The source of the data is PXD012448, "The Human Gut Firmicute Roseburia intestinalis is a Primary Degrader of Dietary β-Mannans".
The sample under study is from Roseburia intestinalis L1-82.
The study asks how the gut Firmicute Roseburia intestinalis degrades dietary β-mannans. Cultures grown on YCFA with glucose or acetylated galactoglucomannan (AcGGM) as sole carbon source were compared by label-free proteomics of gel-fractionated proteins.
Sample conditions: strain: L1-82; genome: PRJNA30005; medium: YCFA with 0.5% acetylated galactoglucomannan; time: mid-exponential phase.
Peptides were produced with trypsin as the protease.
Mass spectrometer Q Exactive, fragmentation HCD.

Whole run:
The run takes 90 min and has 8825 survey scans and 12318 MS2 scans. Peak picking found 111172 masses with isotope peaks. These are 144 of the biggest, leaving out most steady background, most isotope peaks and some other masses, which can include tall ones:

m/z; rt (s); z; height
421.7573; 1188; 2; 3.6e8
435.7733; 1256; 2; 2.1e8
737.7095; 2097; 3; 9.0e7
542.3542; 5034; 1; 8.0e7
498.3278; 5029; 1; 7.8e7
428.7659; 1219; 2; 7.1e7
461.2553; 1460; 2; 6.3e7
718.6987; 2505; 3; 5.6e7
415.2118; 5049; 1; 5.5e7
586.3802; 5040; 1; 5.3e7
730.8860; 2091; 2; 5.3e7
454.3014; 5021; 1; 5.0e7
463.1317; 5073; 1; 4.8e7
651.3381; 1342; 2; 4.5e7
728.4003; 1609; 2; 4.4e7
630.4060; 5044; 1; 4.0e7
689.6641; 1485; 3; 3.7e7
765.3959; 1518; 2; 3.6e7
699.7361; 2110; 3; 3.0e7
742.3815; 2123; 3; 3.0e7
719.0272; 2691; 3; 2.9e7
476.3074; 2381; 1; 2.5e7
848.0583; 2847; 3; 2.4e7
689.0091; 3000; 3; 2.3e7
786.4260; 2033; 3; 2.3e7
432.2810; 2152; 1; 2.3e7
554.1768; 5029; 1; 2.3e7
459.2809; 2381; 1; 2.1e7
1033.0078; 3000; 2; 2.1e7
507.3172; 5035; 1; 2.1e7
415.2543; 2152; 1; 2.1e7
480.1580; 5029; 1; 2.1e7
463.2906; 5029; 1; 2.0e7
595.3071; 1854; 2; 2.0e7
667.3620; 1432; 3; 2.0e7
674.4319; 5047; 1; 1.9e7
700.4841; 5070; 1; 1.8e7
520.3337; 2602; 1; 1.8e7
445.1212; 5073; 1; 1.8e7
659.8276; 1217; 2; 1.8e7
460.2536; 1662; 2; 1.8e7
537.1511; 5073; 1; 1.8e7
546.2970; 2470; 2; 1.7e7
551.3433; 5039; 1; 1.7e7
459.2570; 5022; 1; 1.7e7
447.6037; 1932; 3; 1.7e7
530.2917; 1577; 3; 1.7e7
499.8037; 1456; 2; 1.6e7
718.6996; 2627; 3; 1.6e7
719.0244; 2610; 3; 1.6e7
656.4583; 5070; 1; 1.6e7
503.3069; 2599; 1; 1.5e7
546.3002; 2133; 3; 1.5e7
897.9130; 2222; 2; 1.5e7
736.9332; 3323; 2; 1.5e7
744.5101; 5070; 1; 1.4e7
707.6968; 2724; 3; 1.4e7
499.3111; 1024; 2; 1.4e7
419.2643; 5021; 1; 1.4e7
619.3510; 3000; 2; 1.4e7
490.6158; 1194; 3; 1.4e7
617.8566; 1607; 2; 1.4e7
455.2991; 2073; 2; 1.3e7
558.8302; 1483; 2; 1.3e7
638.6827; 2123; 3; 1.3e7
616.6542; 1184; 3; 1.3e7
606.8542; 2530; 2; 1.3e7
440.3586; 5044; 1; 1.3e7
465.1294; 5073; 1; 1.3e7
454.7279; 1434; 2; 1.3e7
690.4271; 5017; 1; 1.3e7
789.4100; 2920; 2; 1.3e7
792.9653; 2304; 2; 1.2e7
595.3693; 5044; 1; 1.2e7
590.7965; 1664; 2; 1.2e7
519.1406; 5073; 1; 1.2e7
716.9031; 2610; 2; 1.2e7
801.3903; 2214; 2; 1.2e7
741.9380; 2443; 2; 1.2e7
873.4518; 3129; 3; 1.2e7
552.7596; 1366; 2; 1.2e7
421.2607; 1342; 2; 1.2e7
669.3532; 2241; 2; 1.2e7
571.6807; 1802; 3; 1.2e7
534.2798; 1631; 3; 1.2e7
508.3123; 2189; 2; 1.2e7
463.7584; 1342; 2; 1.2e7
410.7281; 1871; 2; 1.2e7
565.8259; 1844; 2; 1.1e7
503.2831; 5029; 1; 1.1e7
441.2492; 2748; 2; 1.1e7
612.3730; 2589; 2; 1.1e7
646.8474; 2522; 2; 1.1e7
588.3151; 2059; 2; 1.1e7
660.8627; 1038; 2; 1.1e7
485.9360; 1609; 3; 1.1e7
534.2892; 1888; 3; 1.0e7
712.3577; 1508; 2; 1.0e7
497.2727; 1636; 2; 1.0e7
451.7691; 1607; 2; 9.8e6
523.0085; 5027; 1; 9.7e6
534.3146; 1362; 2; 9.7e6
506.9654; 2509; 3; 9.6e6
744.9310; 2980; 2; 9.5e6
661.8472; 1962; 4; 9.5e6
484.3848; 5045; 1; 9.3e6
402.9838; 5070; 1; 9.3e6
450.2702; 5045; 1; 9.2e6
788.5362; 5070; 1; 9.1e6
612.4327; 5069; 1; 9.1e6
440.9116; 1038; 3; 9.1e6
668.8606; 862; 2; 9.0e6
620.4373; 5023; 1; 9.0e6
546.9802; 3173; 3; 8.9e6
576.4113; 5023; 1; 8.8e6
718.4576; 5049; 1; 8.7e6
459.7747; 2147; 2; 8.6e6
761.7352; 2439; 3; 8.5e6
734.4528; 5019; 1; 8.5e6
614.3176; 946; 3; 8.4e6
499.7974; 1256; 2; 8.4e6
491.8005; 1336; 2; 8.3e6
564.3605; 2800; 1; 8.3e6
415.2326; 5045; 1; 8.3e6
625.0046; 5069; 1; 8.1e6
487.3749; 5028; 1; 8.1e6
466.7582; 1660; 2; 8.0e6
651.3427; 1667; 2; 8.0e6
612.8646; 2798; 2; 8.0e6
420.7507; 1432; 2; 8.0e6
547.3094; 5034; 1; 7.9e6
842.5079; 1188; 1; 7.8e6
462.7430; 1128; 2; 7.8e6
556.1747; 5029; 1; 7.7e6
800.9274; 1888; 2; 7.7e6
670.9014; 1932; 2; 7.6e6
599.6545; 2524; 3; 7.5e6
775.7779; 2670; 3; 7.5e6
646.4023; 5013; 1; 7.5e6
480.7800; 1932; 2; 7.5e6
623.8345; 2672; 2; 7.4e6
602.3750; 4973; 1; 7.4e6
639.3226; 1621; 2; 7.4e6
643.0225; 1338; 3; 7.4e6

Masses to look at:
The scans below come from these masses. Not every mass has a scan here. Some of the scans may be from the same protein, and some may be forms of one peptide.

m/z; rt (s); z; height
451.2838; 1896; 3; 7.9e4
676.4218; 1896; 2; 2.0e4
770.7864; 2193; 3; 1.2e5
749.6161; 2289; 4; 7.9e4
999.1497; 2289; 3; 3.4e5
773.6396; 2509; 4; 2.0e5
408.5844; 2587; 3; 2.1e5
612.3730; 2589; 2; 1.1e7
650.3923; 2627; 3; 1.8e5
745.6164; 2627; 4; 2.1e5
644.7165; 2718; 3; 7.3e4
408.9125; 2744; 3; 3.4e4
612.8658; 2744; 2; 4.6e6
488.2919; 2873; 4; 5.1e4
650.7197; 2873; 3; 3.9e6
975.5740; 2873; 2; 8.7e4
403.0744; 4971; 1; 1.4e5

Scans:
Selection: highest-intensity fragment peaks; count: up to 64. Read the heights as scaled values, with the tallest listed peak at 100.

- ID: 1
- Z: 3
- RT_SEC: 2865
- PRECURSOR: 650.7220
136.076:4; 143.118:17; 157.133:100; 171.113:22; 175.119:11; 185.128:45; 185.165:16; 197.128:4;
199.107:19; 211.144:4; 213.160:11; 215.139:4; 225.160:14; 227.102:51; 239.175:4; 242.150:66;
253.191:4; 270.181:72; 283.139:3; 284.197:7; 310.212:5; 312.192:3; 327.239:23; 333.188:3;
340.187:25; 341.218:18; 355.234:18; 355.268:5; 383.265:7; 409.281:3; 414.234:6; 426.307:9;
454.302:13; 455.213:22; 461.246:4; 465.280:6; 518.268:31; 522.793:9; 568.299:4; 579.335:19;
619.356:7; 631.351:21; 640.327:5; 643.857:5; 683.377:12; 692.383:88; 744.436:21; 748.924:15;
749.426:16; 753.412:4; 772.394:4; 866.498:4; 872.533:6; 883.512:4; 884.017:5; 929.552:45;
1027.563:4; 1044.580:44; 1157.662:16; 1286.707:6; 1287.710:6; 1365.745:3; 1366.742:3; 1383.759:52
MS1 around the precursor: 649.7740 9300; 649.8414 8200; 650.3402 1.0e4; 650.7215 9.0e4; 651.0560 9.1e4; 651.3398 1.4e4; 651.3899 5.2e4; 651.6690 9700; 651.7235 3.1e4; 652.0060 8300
Proposed peptide: AIGLVIPELN[Deamidated]GKLIGSAQR
ID confidence: 0.99
Runners-up: none in contention
Identified fragments: 175.119 is y1+ +R; 461.246 is y4+ +SAQ; 518.268 is y5+ +G; 631.351 is y6+ +I; 744.436 is y7+ +L; 872.533 is y8+ +K; 929.552 is y9+ +G; 465.280 is y9++; 1044.580 is y10+ +N[Deamidated]; 522.793 is y10++; 1157.662 is y11+ +L; 579.335 is y11++; 1286.707 is y12+ +E; 643.857 is y12++; 1383.759 is y13+ +P; 692.383 is y13++; 748.924 is y14++ +I; 883.512 is y17++ +GLV; 185.128 is b2+ +AI; 242.150 is b3+ +G; 355.234 is b4+ +L; 454.302 is b5+ +V; 1365.745 is y13-H2O+; 1366.742 is y13-NH3+; 683.377 is y13-H2O++; 157.133 is a2+; 327.239 is a4+; 426.307 is a5+; 143.118 is internal IG-CO; 171.113 is internal IG; 185.165 is internal LV-CO; 199.107 is internal PE-CO; 211.144 is internal IP; 213.160 is internal LV; 227.102 is internal PE; 270.181 is internal GLV; 284.197 is internal IGL; 310.212 is internal VIP; 340.187 is internal IPE; 355.268 is internal KLI; 383.265 is internal IGLV; 414.234 is internal LN[Deamidated]GK; 455.213 is internal PELN[Deamidated]; 640.327 is internal PELN[Deamidated]GK; 749.426 is y14++ M+1; 884.017 is y17++ M+1; 1287.710 is y12+ M+1

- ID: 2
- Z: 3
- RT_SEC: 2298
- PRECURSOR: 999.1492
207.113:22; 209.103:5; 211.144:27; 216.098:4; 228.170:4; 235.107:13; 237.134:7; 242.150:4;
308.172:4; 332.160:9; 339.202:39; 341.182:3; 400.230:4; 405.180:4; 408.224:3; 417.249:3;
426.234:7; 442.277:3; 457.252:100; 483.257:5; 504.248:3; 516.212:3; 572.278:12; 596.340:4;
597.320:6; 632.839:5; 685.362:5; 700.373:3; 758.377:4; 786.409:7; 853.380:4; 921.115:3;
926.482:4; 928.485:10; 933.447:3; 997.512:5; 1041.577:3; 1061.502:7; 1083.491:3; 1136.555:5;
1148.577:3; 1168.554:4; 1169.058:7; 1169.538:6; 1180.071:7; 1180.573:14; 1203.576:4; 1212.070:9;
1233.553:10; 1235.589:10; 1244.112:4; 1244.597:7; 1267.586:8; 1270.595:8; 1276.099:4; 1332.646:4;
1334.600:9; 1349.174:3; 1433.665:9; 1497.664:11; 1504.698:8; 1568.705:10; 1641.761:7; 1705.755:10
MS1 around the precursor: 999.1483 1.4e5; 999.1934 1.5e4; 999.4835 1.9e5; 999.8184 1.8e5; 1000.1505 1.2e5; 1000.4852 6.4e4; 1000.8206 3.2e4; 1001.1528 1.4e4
Proposed peptide: YAPIQSGIM[Oxidation]VTIHAYTGDQM[Oxidation]TLDGPQR
ID confidence: 0.99
Runners-up: none in contention
Identified fragments: 400.230 is y3+ +PQR; 457.252 is y4+ +G; 572.278 is y5+ +D; 685.362 is y6+ +L; 786.409 is y7+ +T; 933.447 is y8+ +M[Oxidation]; 1061.502 is y9+ +Q; 1233.553 is y11+ +GD; 1334.600 is y12+ +T; 1497.664 is y13+ +Y; 1568.705 is y14+ +A; 1705.755 is y15+ +H; 853.380 is y15++; 1083.491 is y19++; 1168.554 is y21++ +GI; 1212.070 is y22++ +S; 1276.099 is y23++ +Q; 1332.646 is y24++ +I; 921.115 is y25+++ +P; 235.107 is b2+ +YA; 332.160 is b3+ +P; 997.512 is y9-CH4SO+; 1270.595 is y12-CH4SO+; 1433.665 is y13-CH4SO+; 1504.698 is y14-CH4SO+; 1641.761 is y15-CH4SO+; 1136.555 is y21-CH4SO++; 1180.071 is y22-CH4SO++; 1267.586 is y23-NH3++; 1203.576 is b22-H2O++; 207.113 is a2+; 209.103 is internal HA; 211.144 is internal PI; 216.098 is internal QS; 242.150 is internal IQ; 339.202 is internal PIQ; 405.180 is internal SGIM[Oxidation]; 426.234 is internal PIQS; 483.257 is internal PIQSG; 596.340 is internal PIQSGI; 1169.058 is y21++ M+1; 1180.573 is y22-CH4SO++ M+1

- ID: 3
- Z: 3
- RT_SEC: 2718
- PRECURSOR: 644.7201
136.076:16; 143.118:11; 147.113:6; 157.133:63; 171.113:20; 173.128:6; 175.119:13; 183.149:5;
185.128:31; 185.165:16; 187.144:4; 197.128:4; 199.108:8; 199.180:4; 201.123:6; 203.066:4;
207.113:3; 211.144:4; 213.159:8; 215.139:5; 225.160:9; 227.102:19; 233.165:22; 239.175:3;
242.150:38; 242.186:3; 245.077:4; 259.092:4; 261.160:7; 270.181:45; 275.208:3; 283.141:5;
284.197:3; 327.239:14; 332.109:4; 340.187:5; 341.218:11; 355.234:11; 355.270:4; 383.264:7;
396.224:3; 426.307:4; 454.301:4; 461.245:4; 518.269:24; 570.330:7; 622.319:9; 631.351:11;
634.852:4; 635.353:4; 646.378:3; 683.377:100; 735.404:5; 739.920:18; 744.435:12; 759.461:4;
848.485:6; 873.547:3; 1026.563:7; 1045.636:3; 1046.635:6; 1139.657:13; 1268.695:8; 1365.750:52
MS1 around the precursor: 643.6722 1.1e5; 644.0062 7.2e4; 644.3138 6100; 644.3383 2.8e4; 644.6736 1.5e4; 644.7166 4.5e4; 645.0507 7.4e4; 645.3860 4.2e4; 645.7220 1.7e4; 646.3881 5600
Relative to scan 1, the neutral mass is about 18.01 Da lighter. Recurring here: that scan's b3+, b4+, b5+, y1+, y4+, y5+, y6+ and y7+. Shifted by that mass, divided by the ion's charge: scan 1's y10+ to 1026.563, y11+ to 1139.657, y11++ to 570.330, y12+ to 1268.695, y12++ to 634.852.
Proposed peptide: AIGLVIPELN[Ammonia-loss]GKLIGSAQR
ID confidence: 0.70
Runners-up: none of these (0.30)
Identified fragments: 175.119 is y1+ +R; 461.245 is y4+ +SAQ; 518.269 is y5+ +G; 631.351 is y6+ +I; 744.435 is y7+ +L; 1026.563 is y10+ +N[Ammonia-loss]GK; 1139.657 is y11+ +L; 570.330 is y11++; 1268.695 is y12+ +E; 634.852 is y12++; 1365.750 is y13+ +P; 683.377 is y13++; 739.920 is y14++ +I; 185.128 is b2+ +AI; 242.150 is b3+ +G; 355.234 is b4+ +L; 454.301 is b5+ +V; 157.133 is a2+; 327.239 is a4+; 426.307 is a5+; 143.118 is internal IG-CO; 171.113 is internal IG; 183.149 is internal IP-CO; 185.165 is internal LV-CO; 199.108 is internal PE-CO; 211.144 is internal IP; 213.159 is internal LV; 227.102 is internal PE; 242.186 is internal KL; 270.181 is internal GLV; 283.141 is internal N[Ammonia-loss]GK; 284.197 is internal IGL; 340.187 is internal IPE; 355.270 is internal KLI; 383.264 is internal IGLV; 396.224 is internal LN[Ammonia-loss]GK; 622.319 is internal PELN[Ammonia-loss]GK; 635.353 is y12++ M+1

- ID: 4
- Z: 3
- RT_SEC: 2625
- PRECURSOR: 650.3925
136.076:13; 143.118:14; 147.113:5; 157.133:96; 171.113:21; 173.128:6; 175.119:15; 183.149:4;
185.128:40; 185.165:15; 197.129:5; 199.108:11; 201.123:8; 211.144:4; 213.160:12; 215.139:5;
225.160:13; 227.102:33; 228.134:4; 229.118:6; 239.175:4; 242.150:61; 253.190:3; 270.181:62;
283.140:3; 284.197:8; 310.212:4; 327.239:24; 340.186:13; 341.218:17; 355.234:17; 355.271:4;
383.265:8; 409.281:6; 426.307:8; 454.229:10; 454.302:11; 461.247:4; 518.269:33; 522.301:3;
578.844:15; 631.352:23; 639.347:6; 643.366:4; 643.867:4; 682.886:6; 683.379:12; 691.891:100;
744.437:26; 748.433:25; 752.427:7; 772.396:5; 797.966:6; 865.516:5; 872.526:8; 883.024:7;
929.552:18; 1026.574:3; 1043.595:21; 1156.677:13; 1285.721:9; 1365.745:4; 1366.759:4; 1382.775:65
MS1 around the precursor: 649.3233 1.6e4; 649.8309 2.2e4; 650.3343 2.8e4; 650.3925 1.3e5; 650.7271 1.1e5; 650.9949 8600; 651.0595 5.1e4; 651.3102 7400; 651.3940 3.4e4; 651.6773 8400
Against scan 1, this peptide measures about 0.99 Da lighter. Shared peaks include that scan's b5+, y1+, y4+, y5+, y6+, y7+, y8+ and y9+. Shifted by that mass, divided by the ion's charge: scan 1's y10+ to 1043.595, y10++ to 522.301, y11+ to 1156.677, y11++ to 578.844, y12+ to 1285.721.
Proposed peptide: AIGLVIPELNGKLIGSAQR
ID confidence: 0.99
Runners-up: none in contention
Identified fragments: 175.119 is y1+ +R; 461.247 is y4+ +SAQ; 518.269 is y5+ +G; 631.352 is y6+ +I; 744.437 is y7+ +L; 872.526 is y8+ +K; 929.552 is y9+ +G; 1043.595 is y10+ +N; 522.301 is y10++; 1156.677 is y11+ +L; 578.844 is y11++; 1285.721 is y12+ +E; 643.366 is y12++; 1382.775 is y13+ +P; 691.891 is y13++; 748.433 is y14++ +I; 797.966 is y15++ +V; 883.024 is y17++ +GL; 185.128 is b2+ +AI; 242.150 is b3+ +G; 355.234 is b4+ +L; 454.302 is b5+ +V; 1026.574 is y10-NH3+; 1365.745 is y13-NH3+; 682.886 is y13-H2O++; 683.379 is y13-NH3++; 157.133 is a2+; 327.239 is a4+; 426.307 is a5+; 143.118 is internal IG-CO; 171.113 is internal IG; 183.149 is internal IP-CO; 185.165 is internal LV-CO; 199.108 is internal PE-CO; 211.144 is internal IP; 213.160 is internal LV; 227.102 is internal PE; 228.134 is internal LN; 270.181 is internal GLV; 284.197 is internal IGL; 310.212 is internal VIP; 340.186 is internal IPE; 355.271 is internal KLI; 383.265 is internal IGLV; 454.229 is internal PELN; 639.347 is internal PELNGK; 643.867 is y12++ M+1; 1366.759 is y13-NH3+ M+1

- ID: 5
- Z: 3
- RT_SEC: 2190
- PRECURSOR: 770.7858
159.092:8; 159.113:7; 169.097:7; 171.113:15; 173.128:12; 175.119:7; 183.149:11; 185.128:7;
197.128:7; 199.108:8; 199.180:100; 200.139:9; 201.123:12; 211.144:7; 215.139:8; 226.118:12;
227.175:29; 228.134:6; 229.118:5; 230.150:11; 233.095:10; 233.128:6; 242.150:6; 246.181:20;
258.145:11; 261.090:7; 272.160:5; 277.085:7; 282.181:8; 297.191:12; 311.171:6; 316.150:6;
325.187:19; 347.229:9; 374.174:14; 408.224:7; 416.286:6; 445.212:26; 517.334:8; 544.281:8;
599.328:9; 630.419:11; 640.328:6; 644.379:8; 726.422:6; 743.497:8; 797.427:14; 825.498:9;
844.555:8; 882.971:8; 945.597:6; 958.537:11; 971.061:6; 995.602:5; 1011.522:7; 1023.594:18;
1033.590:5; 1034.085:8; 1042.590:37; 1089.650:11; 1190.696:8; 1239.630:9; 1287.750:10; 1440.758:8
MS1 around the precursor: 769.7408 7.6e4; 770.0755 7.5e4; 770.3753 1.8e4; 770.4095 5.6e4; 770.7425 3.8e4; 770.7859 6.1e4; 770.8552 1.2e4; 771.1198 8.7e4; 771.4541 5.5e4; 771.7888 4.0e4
Proposed peptide: LIGSAQRVPTPTGSTTILTAVVK
ID confidence: 0.99
Runners-up: none in contention
Identified fragments: 246.181 is y2+ +VK; 173.128 is y3++ +V; 416.286 is y4+ +A; 517.334 is y5+ +T; 630.419 is y6+ +L; 743.497 is y7+ +I; 844.555 is y8+ +T; 945.597 is y9+ +T; 1089.650 is y11+ +GS; 1190.696 is y12+ +T; 1287.750 is y13+ +P; 644.379 is y13++; 1042.590 is y21++; 227.175 is b2+ +LI; 726.422 is b7+; 825.498 is b8+ +V; 1023.594 is b10+ +PT; 1033.590 is y21-H2O++; 1034.085 is y21-NH3++; 199.180 is a2+; 995.602 is a10+; 171.113 is internal IG; 197.128 is internal VP; 199.108 is internal PT; 215.139 is internal TI; 258.145 is internal IGS; 272.160 is internal TAV

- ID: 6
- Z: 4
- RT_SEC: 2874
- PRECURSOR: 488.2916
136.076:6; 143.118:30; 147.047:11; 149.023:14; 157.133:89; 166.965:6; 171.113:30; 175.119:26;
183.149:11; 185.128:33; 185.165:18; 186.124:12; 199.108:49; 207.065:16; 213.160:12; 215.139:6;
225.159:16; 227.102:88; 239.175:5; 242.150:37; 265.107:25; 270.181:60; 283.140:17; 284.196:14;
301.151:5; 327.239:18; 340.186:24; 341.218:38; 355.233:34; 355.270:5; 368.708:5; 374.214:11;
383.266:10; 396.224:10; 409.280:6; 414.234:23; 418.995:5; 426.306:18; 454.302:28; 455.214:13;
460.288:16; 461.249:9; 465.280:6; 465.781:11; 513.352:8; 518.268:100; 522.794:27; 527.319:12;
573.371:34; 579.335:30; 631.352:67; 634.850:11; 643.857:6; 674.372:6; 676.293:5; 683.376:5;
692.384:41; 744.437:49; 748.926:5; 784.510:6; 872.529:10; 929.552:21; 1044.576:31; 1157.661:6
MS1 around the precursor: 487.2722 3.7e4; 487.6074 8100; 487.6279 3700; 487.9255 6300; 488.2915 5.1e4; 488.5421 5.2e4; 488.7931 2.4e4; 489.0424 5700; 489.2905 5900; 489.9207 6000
The same neutral mass as scan 1, in a different charge state and at about the same time. Recurring here: that scan's y9++, y10+, y10++, y11+, y11++, y12++, y13++ and y14++.
Proposed peptide: AIGLVIPELN[Deamidated]GKLIGSAQR
ID confidence: 0.99
Runners-up: none in contention
Identified fragments: 175.119 is y1+ +R; 374.214 is y3+ +AQ; 461.249 is y4+ +S; 518.268 is y5+ +G; 631.352 is y6+ +I; 744.437 is y7+ +L; 872.529 is y8+ +K; 929.552 is y9+ +G; 465.280 is y9++; 1044.576 is y10+ +N[Deamidated]; 522.794 is y10++; 1157.661 is y11+ +L; 579.335 is y11++; 643.857 is y12++ +E; 692.384 is y13++ +P; 748.926 is y14++ +I; 185.128 is b2+ +AI; 242.150 is b3+ +G; 355.233 is b4+ +L; 454.302 is b5+ +V; 634.850 is y12-H2O++; 683.376 is y13-H2O++; 157.133 is a2+; 327.239 is a4+; 426.306 is a5+; 143.118 is internal IG-CO; 171.113 is internal IG; 185.165 is internal LV-CO; 186.124 is internal GK; 199.108 is internal PE-CO; 213.160 is internal LV; 227.102 is internal PE; 270.181 is internal GLV; 284.196 is internal IGL; 301.151 is internal N[Deamidated]GK; 340.186 is internal IPE; 355.270 is internal KLI; 383.266 is internal IGLV; 414.234 is internal LN[Deamidated]GK; 455.214 is internal PELN[Deamidated]

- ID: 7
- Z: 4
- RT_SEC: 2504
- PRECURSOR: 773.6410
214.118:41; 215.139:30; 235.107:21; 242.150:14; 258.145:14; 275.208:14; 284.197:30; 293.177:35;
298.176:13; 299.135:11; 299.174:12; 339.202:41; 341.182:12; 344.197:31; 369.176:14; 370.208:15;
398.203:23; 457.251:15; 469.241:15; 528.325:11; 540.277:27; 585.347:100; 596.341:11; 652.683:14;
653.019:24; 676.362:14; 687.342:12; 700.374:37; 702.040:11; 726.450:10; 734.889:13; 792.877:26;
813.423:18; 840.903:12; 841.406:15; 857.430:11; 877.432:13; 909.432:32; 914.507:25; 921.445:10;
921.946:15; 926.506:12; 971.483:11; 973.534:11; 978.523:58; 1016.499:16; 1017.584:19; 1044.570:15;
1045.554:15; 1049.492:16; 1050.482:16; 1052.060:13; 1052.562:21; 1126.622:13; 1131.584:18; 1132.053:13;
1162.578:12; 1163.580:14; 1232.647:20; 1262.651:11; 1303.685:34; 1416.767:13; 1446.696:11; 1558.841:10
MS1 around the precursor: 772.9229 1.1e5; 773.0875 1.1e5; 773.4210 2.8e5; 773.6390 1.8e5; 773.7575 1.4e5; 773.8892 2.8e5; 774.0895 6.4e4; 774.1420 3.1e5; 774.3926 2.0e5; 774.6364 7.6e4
Proposed peptide: YAPIQSGIMVTIHAYTGDQMTLDGPQRK
ID confidence: 0.90
Runners-up: none in contention
Identified fragments: 528.325 is y4+; 585.347 is y5+ +G; 293.177 is y5++; 700.374 is y6+ +D; 914.507 is y8+ +TL; 1045.554 is y9+ +M; 1446.696 is y13+; 840.903 is y15++ +AY; 909.432 is y16++ +H; 1016.499 is y18++ +TI; 235.107 is b2+ +YA; 258.145 is internal SGI; 339.202 is internal PIQ; 596.341 is internal PIQSGI; 841.406 is y15++ M+1
Probable second peptide in the scan: ALVVLNDMDTNVIK (2+), giving 284.197 is b3+; 971.483 is b9+; 1049.492 is y9+; 1162.578 is y10+

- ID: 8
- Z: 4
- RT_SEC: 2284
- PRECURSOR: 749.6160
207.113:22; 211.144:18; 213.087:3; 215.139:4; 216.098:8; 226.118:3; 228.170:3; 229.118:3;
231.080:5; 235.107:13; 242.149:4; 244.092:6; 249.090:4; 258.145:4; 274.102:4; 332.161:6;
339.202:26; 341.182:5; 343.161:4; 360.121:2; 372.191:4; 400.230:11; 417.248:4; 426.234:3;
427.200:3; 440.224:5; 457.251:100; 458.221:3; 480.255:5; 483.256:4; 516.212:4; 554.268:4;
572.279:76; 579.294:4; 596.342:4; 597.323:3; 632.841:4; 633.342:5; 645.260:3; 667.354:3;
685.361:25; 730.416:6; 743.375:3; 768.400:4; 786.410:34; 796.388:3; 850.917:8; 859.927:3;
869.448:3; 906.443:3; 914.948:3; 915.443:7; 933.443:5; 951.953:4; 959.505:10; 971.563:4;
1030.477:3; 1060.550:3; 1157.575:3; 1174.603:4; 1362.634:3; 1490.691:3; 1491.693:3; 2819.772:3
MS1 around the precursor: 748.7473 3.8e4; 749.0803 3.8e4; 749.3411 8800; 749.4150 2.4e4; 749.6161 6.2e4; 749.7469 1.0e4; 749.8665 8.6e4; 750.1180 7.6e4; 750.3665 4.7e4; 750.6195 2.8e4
Same neutral mass as scan 2, in a different charge state and at about the same time. Shared peaks include scan 2's b2+, b3+, y3+, y4+, y5+, y6+, y7+ and y8+.
Proposed peptide: YAPIQSGIM[Oxidation]VTIHAYTGDQM[Oxidation]TLDGPQR
ID confidence: 0.90
Runners-up: none in contention
Identified fragments: 400.230 is y3+ +PQR; 457.251 is y4+ +G; 572.279 is y5+ +D; 685.361 is y6+ +L; 786.410 is y7+ +T; 933.443 is y8+ +M[Oxidation]; 235.107 is b2+ +YA; 332.161 is b3+ +P; 440.224 is y4-NH3+; 554.268 is y5-H2O+; 667.354 is y6-H2O+; 768.400 is y7-H2O+; 869.448 is y8-CH4SO+; 458.221 is y8-H2O++; 207.113 is a2+; 211.144 is internal PI; 215.139 is internal TI; 216.098 is internal QS; 226.118 is internal PQ; 229.118 is internal LD; 231.080 is internal M[Oxidation]T-H2O; 242.149 is internal IQ; 244.092 is internal DQ; 249.090 is internal M[Oxidation]T; 258.145 is internal SGI; 274.102 is internal TGD; 339.202 is internal PIQ; 426.234 is internal PIQS; 483.256 is internal PIQSG; 596.342 is internal PIQSGI
Probable second peptide in the scan: M[Oxidation]KLIEVIAGVNTPDETVSAIK (3+), giving 730.416 is b6+; 959.505 is y9+; 971.563 is b9+; 1060.550 is y10+

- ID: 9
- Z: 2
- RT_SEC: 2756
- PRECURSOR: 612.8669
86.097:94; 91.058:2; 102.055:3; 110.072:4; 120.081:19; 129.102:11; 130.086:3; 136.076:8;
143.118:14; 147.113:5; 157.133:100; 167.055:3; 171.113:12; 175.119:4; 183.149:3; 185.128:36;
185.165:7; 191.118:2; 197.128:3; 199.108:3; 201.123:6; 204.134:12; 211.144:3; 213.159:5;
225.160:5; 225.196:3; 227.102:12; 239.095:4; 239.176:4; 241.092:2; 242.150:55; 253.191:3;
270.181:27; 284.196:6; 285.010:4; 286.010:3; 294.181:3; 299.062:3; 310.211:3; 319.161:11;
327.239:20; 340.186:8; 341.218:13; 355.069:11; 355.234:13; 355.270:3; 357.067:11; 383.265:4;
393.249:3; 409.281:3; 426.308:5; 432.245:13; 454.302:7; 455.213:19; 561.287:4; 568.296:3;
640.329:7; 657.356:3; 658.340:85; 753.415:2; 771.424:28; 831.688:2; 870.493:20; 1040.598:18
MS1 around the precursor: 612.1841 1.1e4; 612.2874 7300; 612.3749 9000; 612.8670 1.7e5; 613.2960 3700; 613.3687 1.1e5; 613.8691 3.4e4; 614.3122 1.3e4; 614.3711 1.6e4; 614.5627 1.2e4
Against scan 6, the neutral mass is about 725.42 Da lighter. The peaks in common include scan 6's b2+, b3+, b4+ and b5+. Shifted by that mass: scan 6's y8+ to 147.113 (y1+ here), y9+ to 204.134 (y2+ here), y10+ to 319.161 (y3+ here), y11+ to 432.245 (y4+ here).
Proposed peptide: AIGLVIPELN[Deamidated]GK
ID confidence: 0.99
Runners-up: none in contention
Identified fragments: 147.113 is y1+ +K; 204.134 is y2+ +G; 319.161 is y3+ +N[Deamidated]; 432.245 is y4+ +L; 561.287 is y5+ +E; 658.340 is y6+ +P; 771.424 is y7+ +I; 870.493 is y8+ +V; 1040.598 is y10+ +GL; 185.128 is b2+ +AI; 242.150 is b3+ +G; 355.234 is b4+ +L; 454.302 is b5+ +V; 129.102 is y1-H2O+; 130.086 is y1-NH3+; 640.329 is y6-H2O+; 753.415 is y7-H2O+; 157.133 is a2+; 327.239 is a4+; 426.308 is a5+; 143.118 is internal IG-CO; 171.113 is internal IG; 183.149 is internal IP-CO; 185.165 is internal LV-CO; 199.108 is internal PE-CO; 211.144 is internal IP; 213.159 is internal LV; 227.102 is internal PE; 270.181 is internal GLV; 284.196 is internal IGL; 310.211 is internal VIP; 340.186 is internal IPE; 383.265 is internal IGLV; 455.213 is internal PELN[Deamidated]; 86.097 is L/I immonium; 102.055 is E immonium

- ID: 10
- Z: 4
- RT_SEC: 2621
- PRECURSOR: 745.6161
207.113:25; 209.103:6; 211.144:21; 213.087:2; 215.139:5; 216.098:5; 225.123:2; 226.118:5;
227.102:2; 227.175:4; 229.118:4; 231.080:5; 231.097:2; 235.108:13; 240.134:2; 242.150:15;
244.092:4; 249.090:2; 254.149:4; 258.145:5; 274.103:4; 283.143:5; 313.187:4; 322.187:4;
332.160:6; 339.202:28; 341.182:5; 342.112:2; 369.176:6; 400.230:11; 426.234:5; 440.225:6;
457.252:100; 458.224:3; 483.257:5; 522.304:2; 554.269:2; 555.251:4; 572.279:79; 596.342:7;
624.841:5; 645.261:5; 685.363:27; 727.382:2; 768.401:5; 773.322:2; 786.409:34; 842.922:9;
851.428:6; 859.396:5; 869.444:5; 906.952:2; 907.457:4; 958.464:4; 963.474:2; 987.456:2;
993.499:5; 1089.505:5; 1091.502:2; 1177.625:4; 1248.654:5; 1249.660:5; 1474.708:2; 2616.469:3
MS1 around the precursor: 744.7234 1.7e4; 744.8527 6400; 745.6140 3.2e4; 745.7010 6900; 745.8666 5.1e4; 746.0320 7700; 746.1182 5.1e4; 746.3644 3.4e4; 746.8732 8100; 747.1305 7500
Proposed peptide: YAPIQSGIMVTIHAYTGDQM[Oxidation]TLDGPQR
ID confidence: 0.45
Runners-up: YAPIQSGIM[Oxidation]VTIHAYTGDQMTLDGPQR (0.45)
Positional isomers that this scan does not fully resolve.
Identified fragments, assuming the first: 400.230 is y3+ +PQR; 457.252 is y4+ +G; 572.279 is y5+ +D; 685.363 is y6+ +L; 786.409 is y7+ +T; 235.108 is b2+ +YA; 332.160 is b3+ +P; 440.225 is y4-NH3+; 554.269 is y5-H2O+; 555.251 is y5-NH3+; 768.401 is y7-H2O+; 869.444 is y8-CH4SO+; 458.224 is y8-H2O++; 207.113 is a2+; 209.103 is internal HA; 211.144 is internal PI; 215.139 is internal TI; 216.098 is internal QS; 226.118 is internal PQ; 229.118 is internal LD; 231.080 is internal M[Oxidation]T-H2O; 240.134 is internal SGI-H2O; 244.092 is internal DQ; 249.090 is internal M[Oxidation]T; 258.145 is internal SGI; 274.103 is internal TGD; 283.143 is internal GPQ; 322.187 is internal IHA; 339.202 is internal PIQ; 426.234 is internal PIQS; 483.257 is internal PIQSG; 596.342 is internal PIQSGI
Probable second peptide in the scan: IQAAIDFIGDSAIR (2+), giving 242.150 is b2+; 313.187 is b3+; 993.499 is y9+; 1177.625 is y11+; 1248.654 is y12+

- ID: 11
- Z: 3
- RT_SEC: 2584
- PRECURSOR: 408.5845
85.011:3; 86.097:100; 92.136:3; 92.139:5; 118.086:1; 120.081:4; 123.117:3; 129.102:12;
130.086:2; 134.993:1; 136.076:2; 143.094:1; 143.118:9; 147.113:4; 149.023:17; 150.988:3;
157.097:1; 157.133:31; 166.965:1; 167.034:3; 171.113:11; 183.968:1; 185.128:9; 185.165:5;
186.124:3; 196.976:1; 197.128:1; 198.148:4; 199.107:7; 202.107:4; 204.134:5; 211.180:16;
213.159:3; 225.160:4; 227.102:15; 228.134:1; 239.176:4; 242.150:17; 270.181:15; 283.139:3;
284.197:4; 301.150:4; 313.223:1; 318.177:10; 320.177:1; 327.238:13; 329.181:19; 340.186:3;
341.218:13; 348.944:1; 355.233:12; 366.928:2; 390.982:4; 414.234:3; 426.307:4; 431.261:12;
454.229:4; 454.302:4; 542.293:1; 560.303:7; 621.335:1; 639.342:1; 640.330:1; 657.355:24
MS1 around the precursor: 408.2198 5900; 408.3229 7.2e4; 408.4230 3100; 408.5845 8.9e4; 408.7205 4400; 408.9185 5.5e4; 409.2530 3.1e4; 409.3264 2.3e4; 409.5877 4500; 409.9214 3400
Compared with scan 9, the neutral mass is about 0.99 Da lighter. The peaks in common include that scan's b2+, b3+, b4+, b5+, y1+ and y2+. Moved by the same mass: scan 9's y3+ to 318.177, y4+ to 431.261, y5+ to 560.303, y6+ to 657.355.
Proposed peptide: AIGLVIPELNGK
ID confidence: 0.99
Runners-up: none in contention
Identified fragments: 147.113 is y1+ +K; 204.134 is y2+ +G; 318.177 is y3+ +N; 431.261 is y4+ +L; 560.303 is y5+ +E; 657.355 is y6+ +P; 329.181 is y6++; 185.128 is b2+ +AI; 242.150 is b3+ +G; 355.233 is b4+ +L; 454.302 is b5+ +V; 129.102 is y1-H2O+; 130.086 is y1-NH3+; 186.124 is y2-H2O+; 301.150 is y3-NH3+; 414.234 is y4-NH3+; 542.293 is y5-H2O+; 639.342 is y6-H2O+; 640.330 is y6-NH3+; 320.177 is y6-H2O++; 157.133 is a2+; 327.238 is a4+; 426.307 is a5+; 143.118 is internal IG-CO; 171.113 is internal IG; 185.165 is internal LV-CO; 199.107 is internal PE-CO; 213.159 is internal LV; 227.102 is internal PE; 228.134 is internal LN; 270.181 is internal GLV; 284.197 is internal IGL; 340.186 is internal IPE; 454.229 is internal PELN; 86.097 is L/I immonium

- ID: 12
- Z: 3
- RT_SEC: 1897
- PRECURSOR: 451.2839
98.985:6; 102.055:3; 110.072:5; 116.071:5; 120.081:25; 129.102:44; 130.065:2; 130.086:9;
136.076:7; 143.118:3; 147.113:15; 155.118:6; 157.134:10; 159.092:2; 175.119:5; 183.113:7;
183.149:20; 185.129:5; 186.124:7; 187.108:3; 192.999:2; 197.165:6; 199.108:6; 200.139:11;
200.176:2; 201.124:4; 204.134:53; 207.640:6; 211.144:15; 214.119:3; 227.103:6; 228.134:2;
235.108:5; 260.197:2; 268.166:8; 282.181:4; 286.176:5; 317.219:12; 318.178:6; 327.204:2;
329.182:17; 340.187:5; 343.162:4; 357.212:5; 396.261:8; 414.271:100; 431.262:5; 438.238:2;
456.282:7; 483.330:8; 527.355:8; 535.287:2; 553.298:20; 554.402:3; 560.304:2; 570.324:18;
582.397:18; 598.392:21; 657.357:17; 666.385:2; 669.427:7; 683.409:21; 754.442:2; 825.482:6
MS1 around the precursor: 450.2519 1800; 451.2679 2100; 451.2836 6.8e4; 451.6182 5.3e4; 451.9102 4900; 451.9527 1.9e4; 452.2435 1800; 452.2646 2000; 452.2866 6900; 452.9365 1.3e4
Relative to scan 11, the neutral mass is about 128.10 Da heavier. The peaks in common include scan 11's y1+, y2+, y3+, y4+, y5+, y6+ and y6++. Shifted by that mass: that scan's b4+ to 483.330 (b5+ here), b5+ to 582.397 (b6+ here).
Proposed peptide: KAIGLVIPELNGK
ID confidence: 0.99
Runners-up: none in contention
Identified fragments: 147.113 is y1+ +K; 204.134 is y2+ +G; 318.178 is y3+ +N; 431.262 is y4+ +L; 560.304 is y5+ +E; 657.357 is y6+ +P; 329.182 is y6++; 200.139 is b2+ +KA; 483.330 is b5+ +IGL; 582.397 is b6+ +V; 129.102 is y1-H2O+; 130.086 is y1-NH3+; 186.124 is y2-H2O+; 187.108 is y2-NH3+; 183.113 is b2-NH3+; 554.402 is a6+; 340.187 is internal IPE; 102.055 is E immonium

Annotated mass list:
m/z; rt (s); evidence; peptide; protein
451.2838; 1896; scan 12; KAIGLVIPELNGK; gap
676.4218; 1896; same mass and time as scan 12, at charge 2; KAIGLVIPELNGK; gap
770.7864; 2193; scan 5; LIGSAQRVPTPTGSTTILTAVVK; gap
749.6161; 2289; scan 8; YAPIQSGIM[Oxidation]VTIHAYTGDQM[Oxidation]TLDGPQR; gap
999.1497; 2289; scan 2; YAPIQSGIM[Oxidation]VTIHAYTGDQM[Oxidation]TLDGPQR; gap
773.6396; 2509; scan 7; YAPIQSGIMVTIHAYTGDQMTLDGPQRK; gap
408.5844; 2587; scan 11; AIGLVIPELNGK; gap
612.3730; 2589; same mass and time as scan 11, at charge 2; AIGLVIPELNGK; gap
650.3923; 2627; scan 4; AIGLVIPELNGKLIGSAQR; gap
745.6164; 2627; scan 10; YAPIQSGIMVTIHAYTGDQM[Oxidation]TLDGPQR (site uncertain); gap
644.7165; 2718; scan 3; AIGLVIPELN[Ammonia-loss]GKLIGSAQR (uncertain); gap, if the peptide is right
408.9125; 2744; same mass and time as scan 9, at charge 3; AIGLVIPELN[Deamidated]GK; gap
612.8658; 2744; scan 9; AIGLVIPELN[Deamidated]GK; gap
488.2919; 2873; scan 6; AIGLVIPELN[Deamidated]GKLIGSAQR; gap
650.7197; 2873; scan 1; AIGLVIPELN[Deamidated]GKLIGSAQR; gap
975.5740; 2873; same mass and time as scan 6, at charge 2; AIGLVIPELN[Deamidated]GKLIGSAQR; gap
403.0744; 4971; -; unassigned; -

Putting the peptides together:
- Scans 1, 2, 4, 5, 6, 7, 8, 9, 10, 11 and 12: 6 peptides of Glyceraldehyde-3-phosphate dehydrogenase (gap, C7GDN3). These scans cover residues 168-195 and 217-252 of its 338 residues. Scan 3 may belong here too.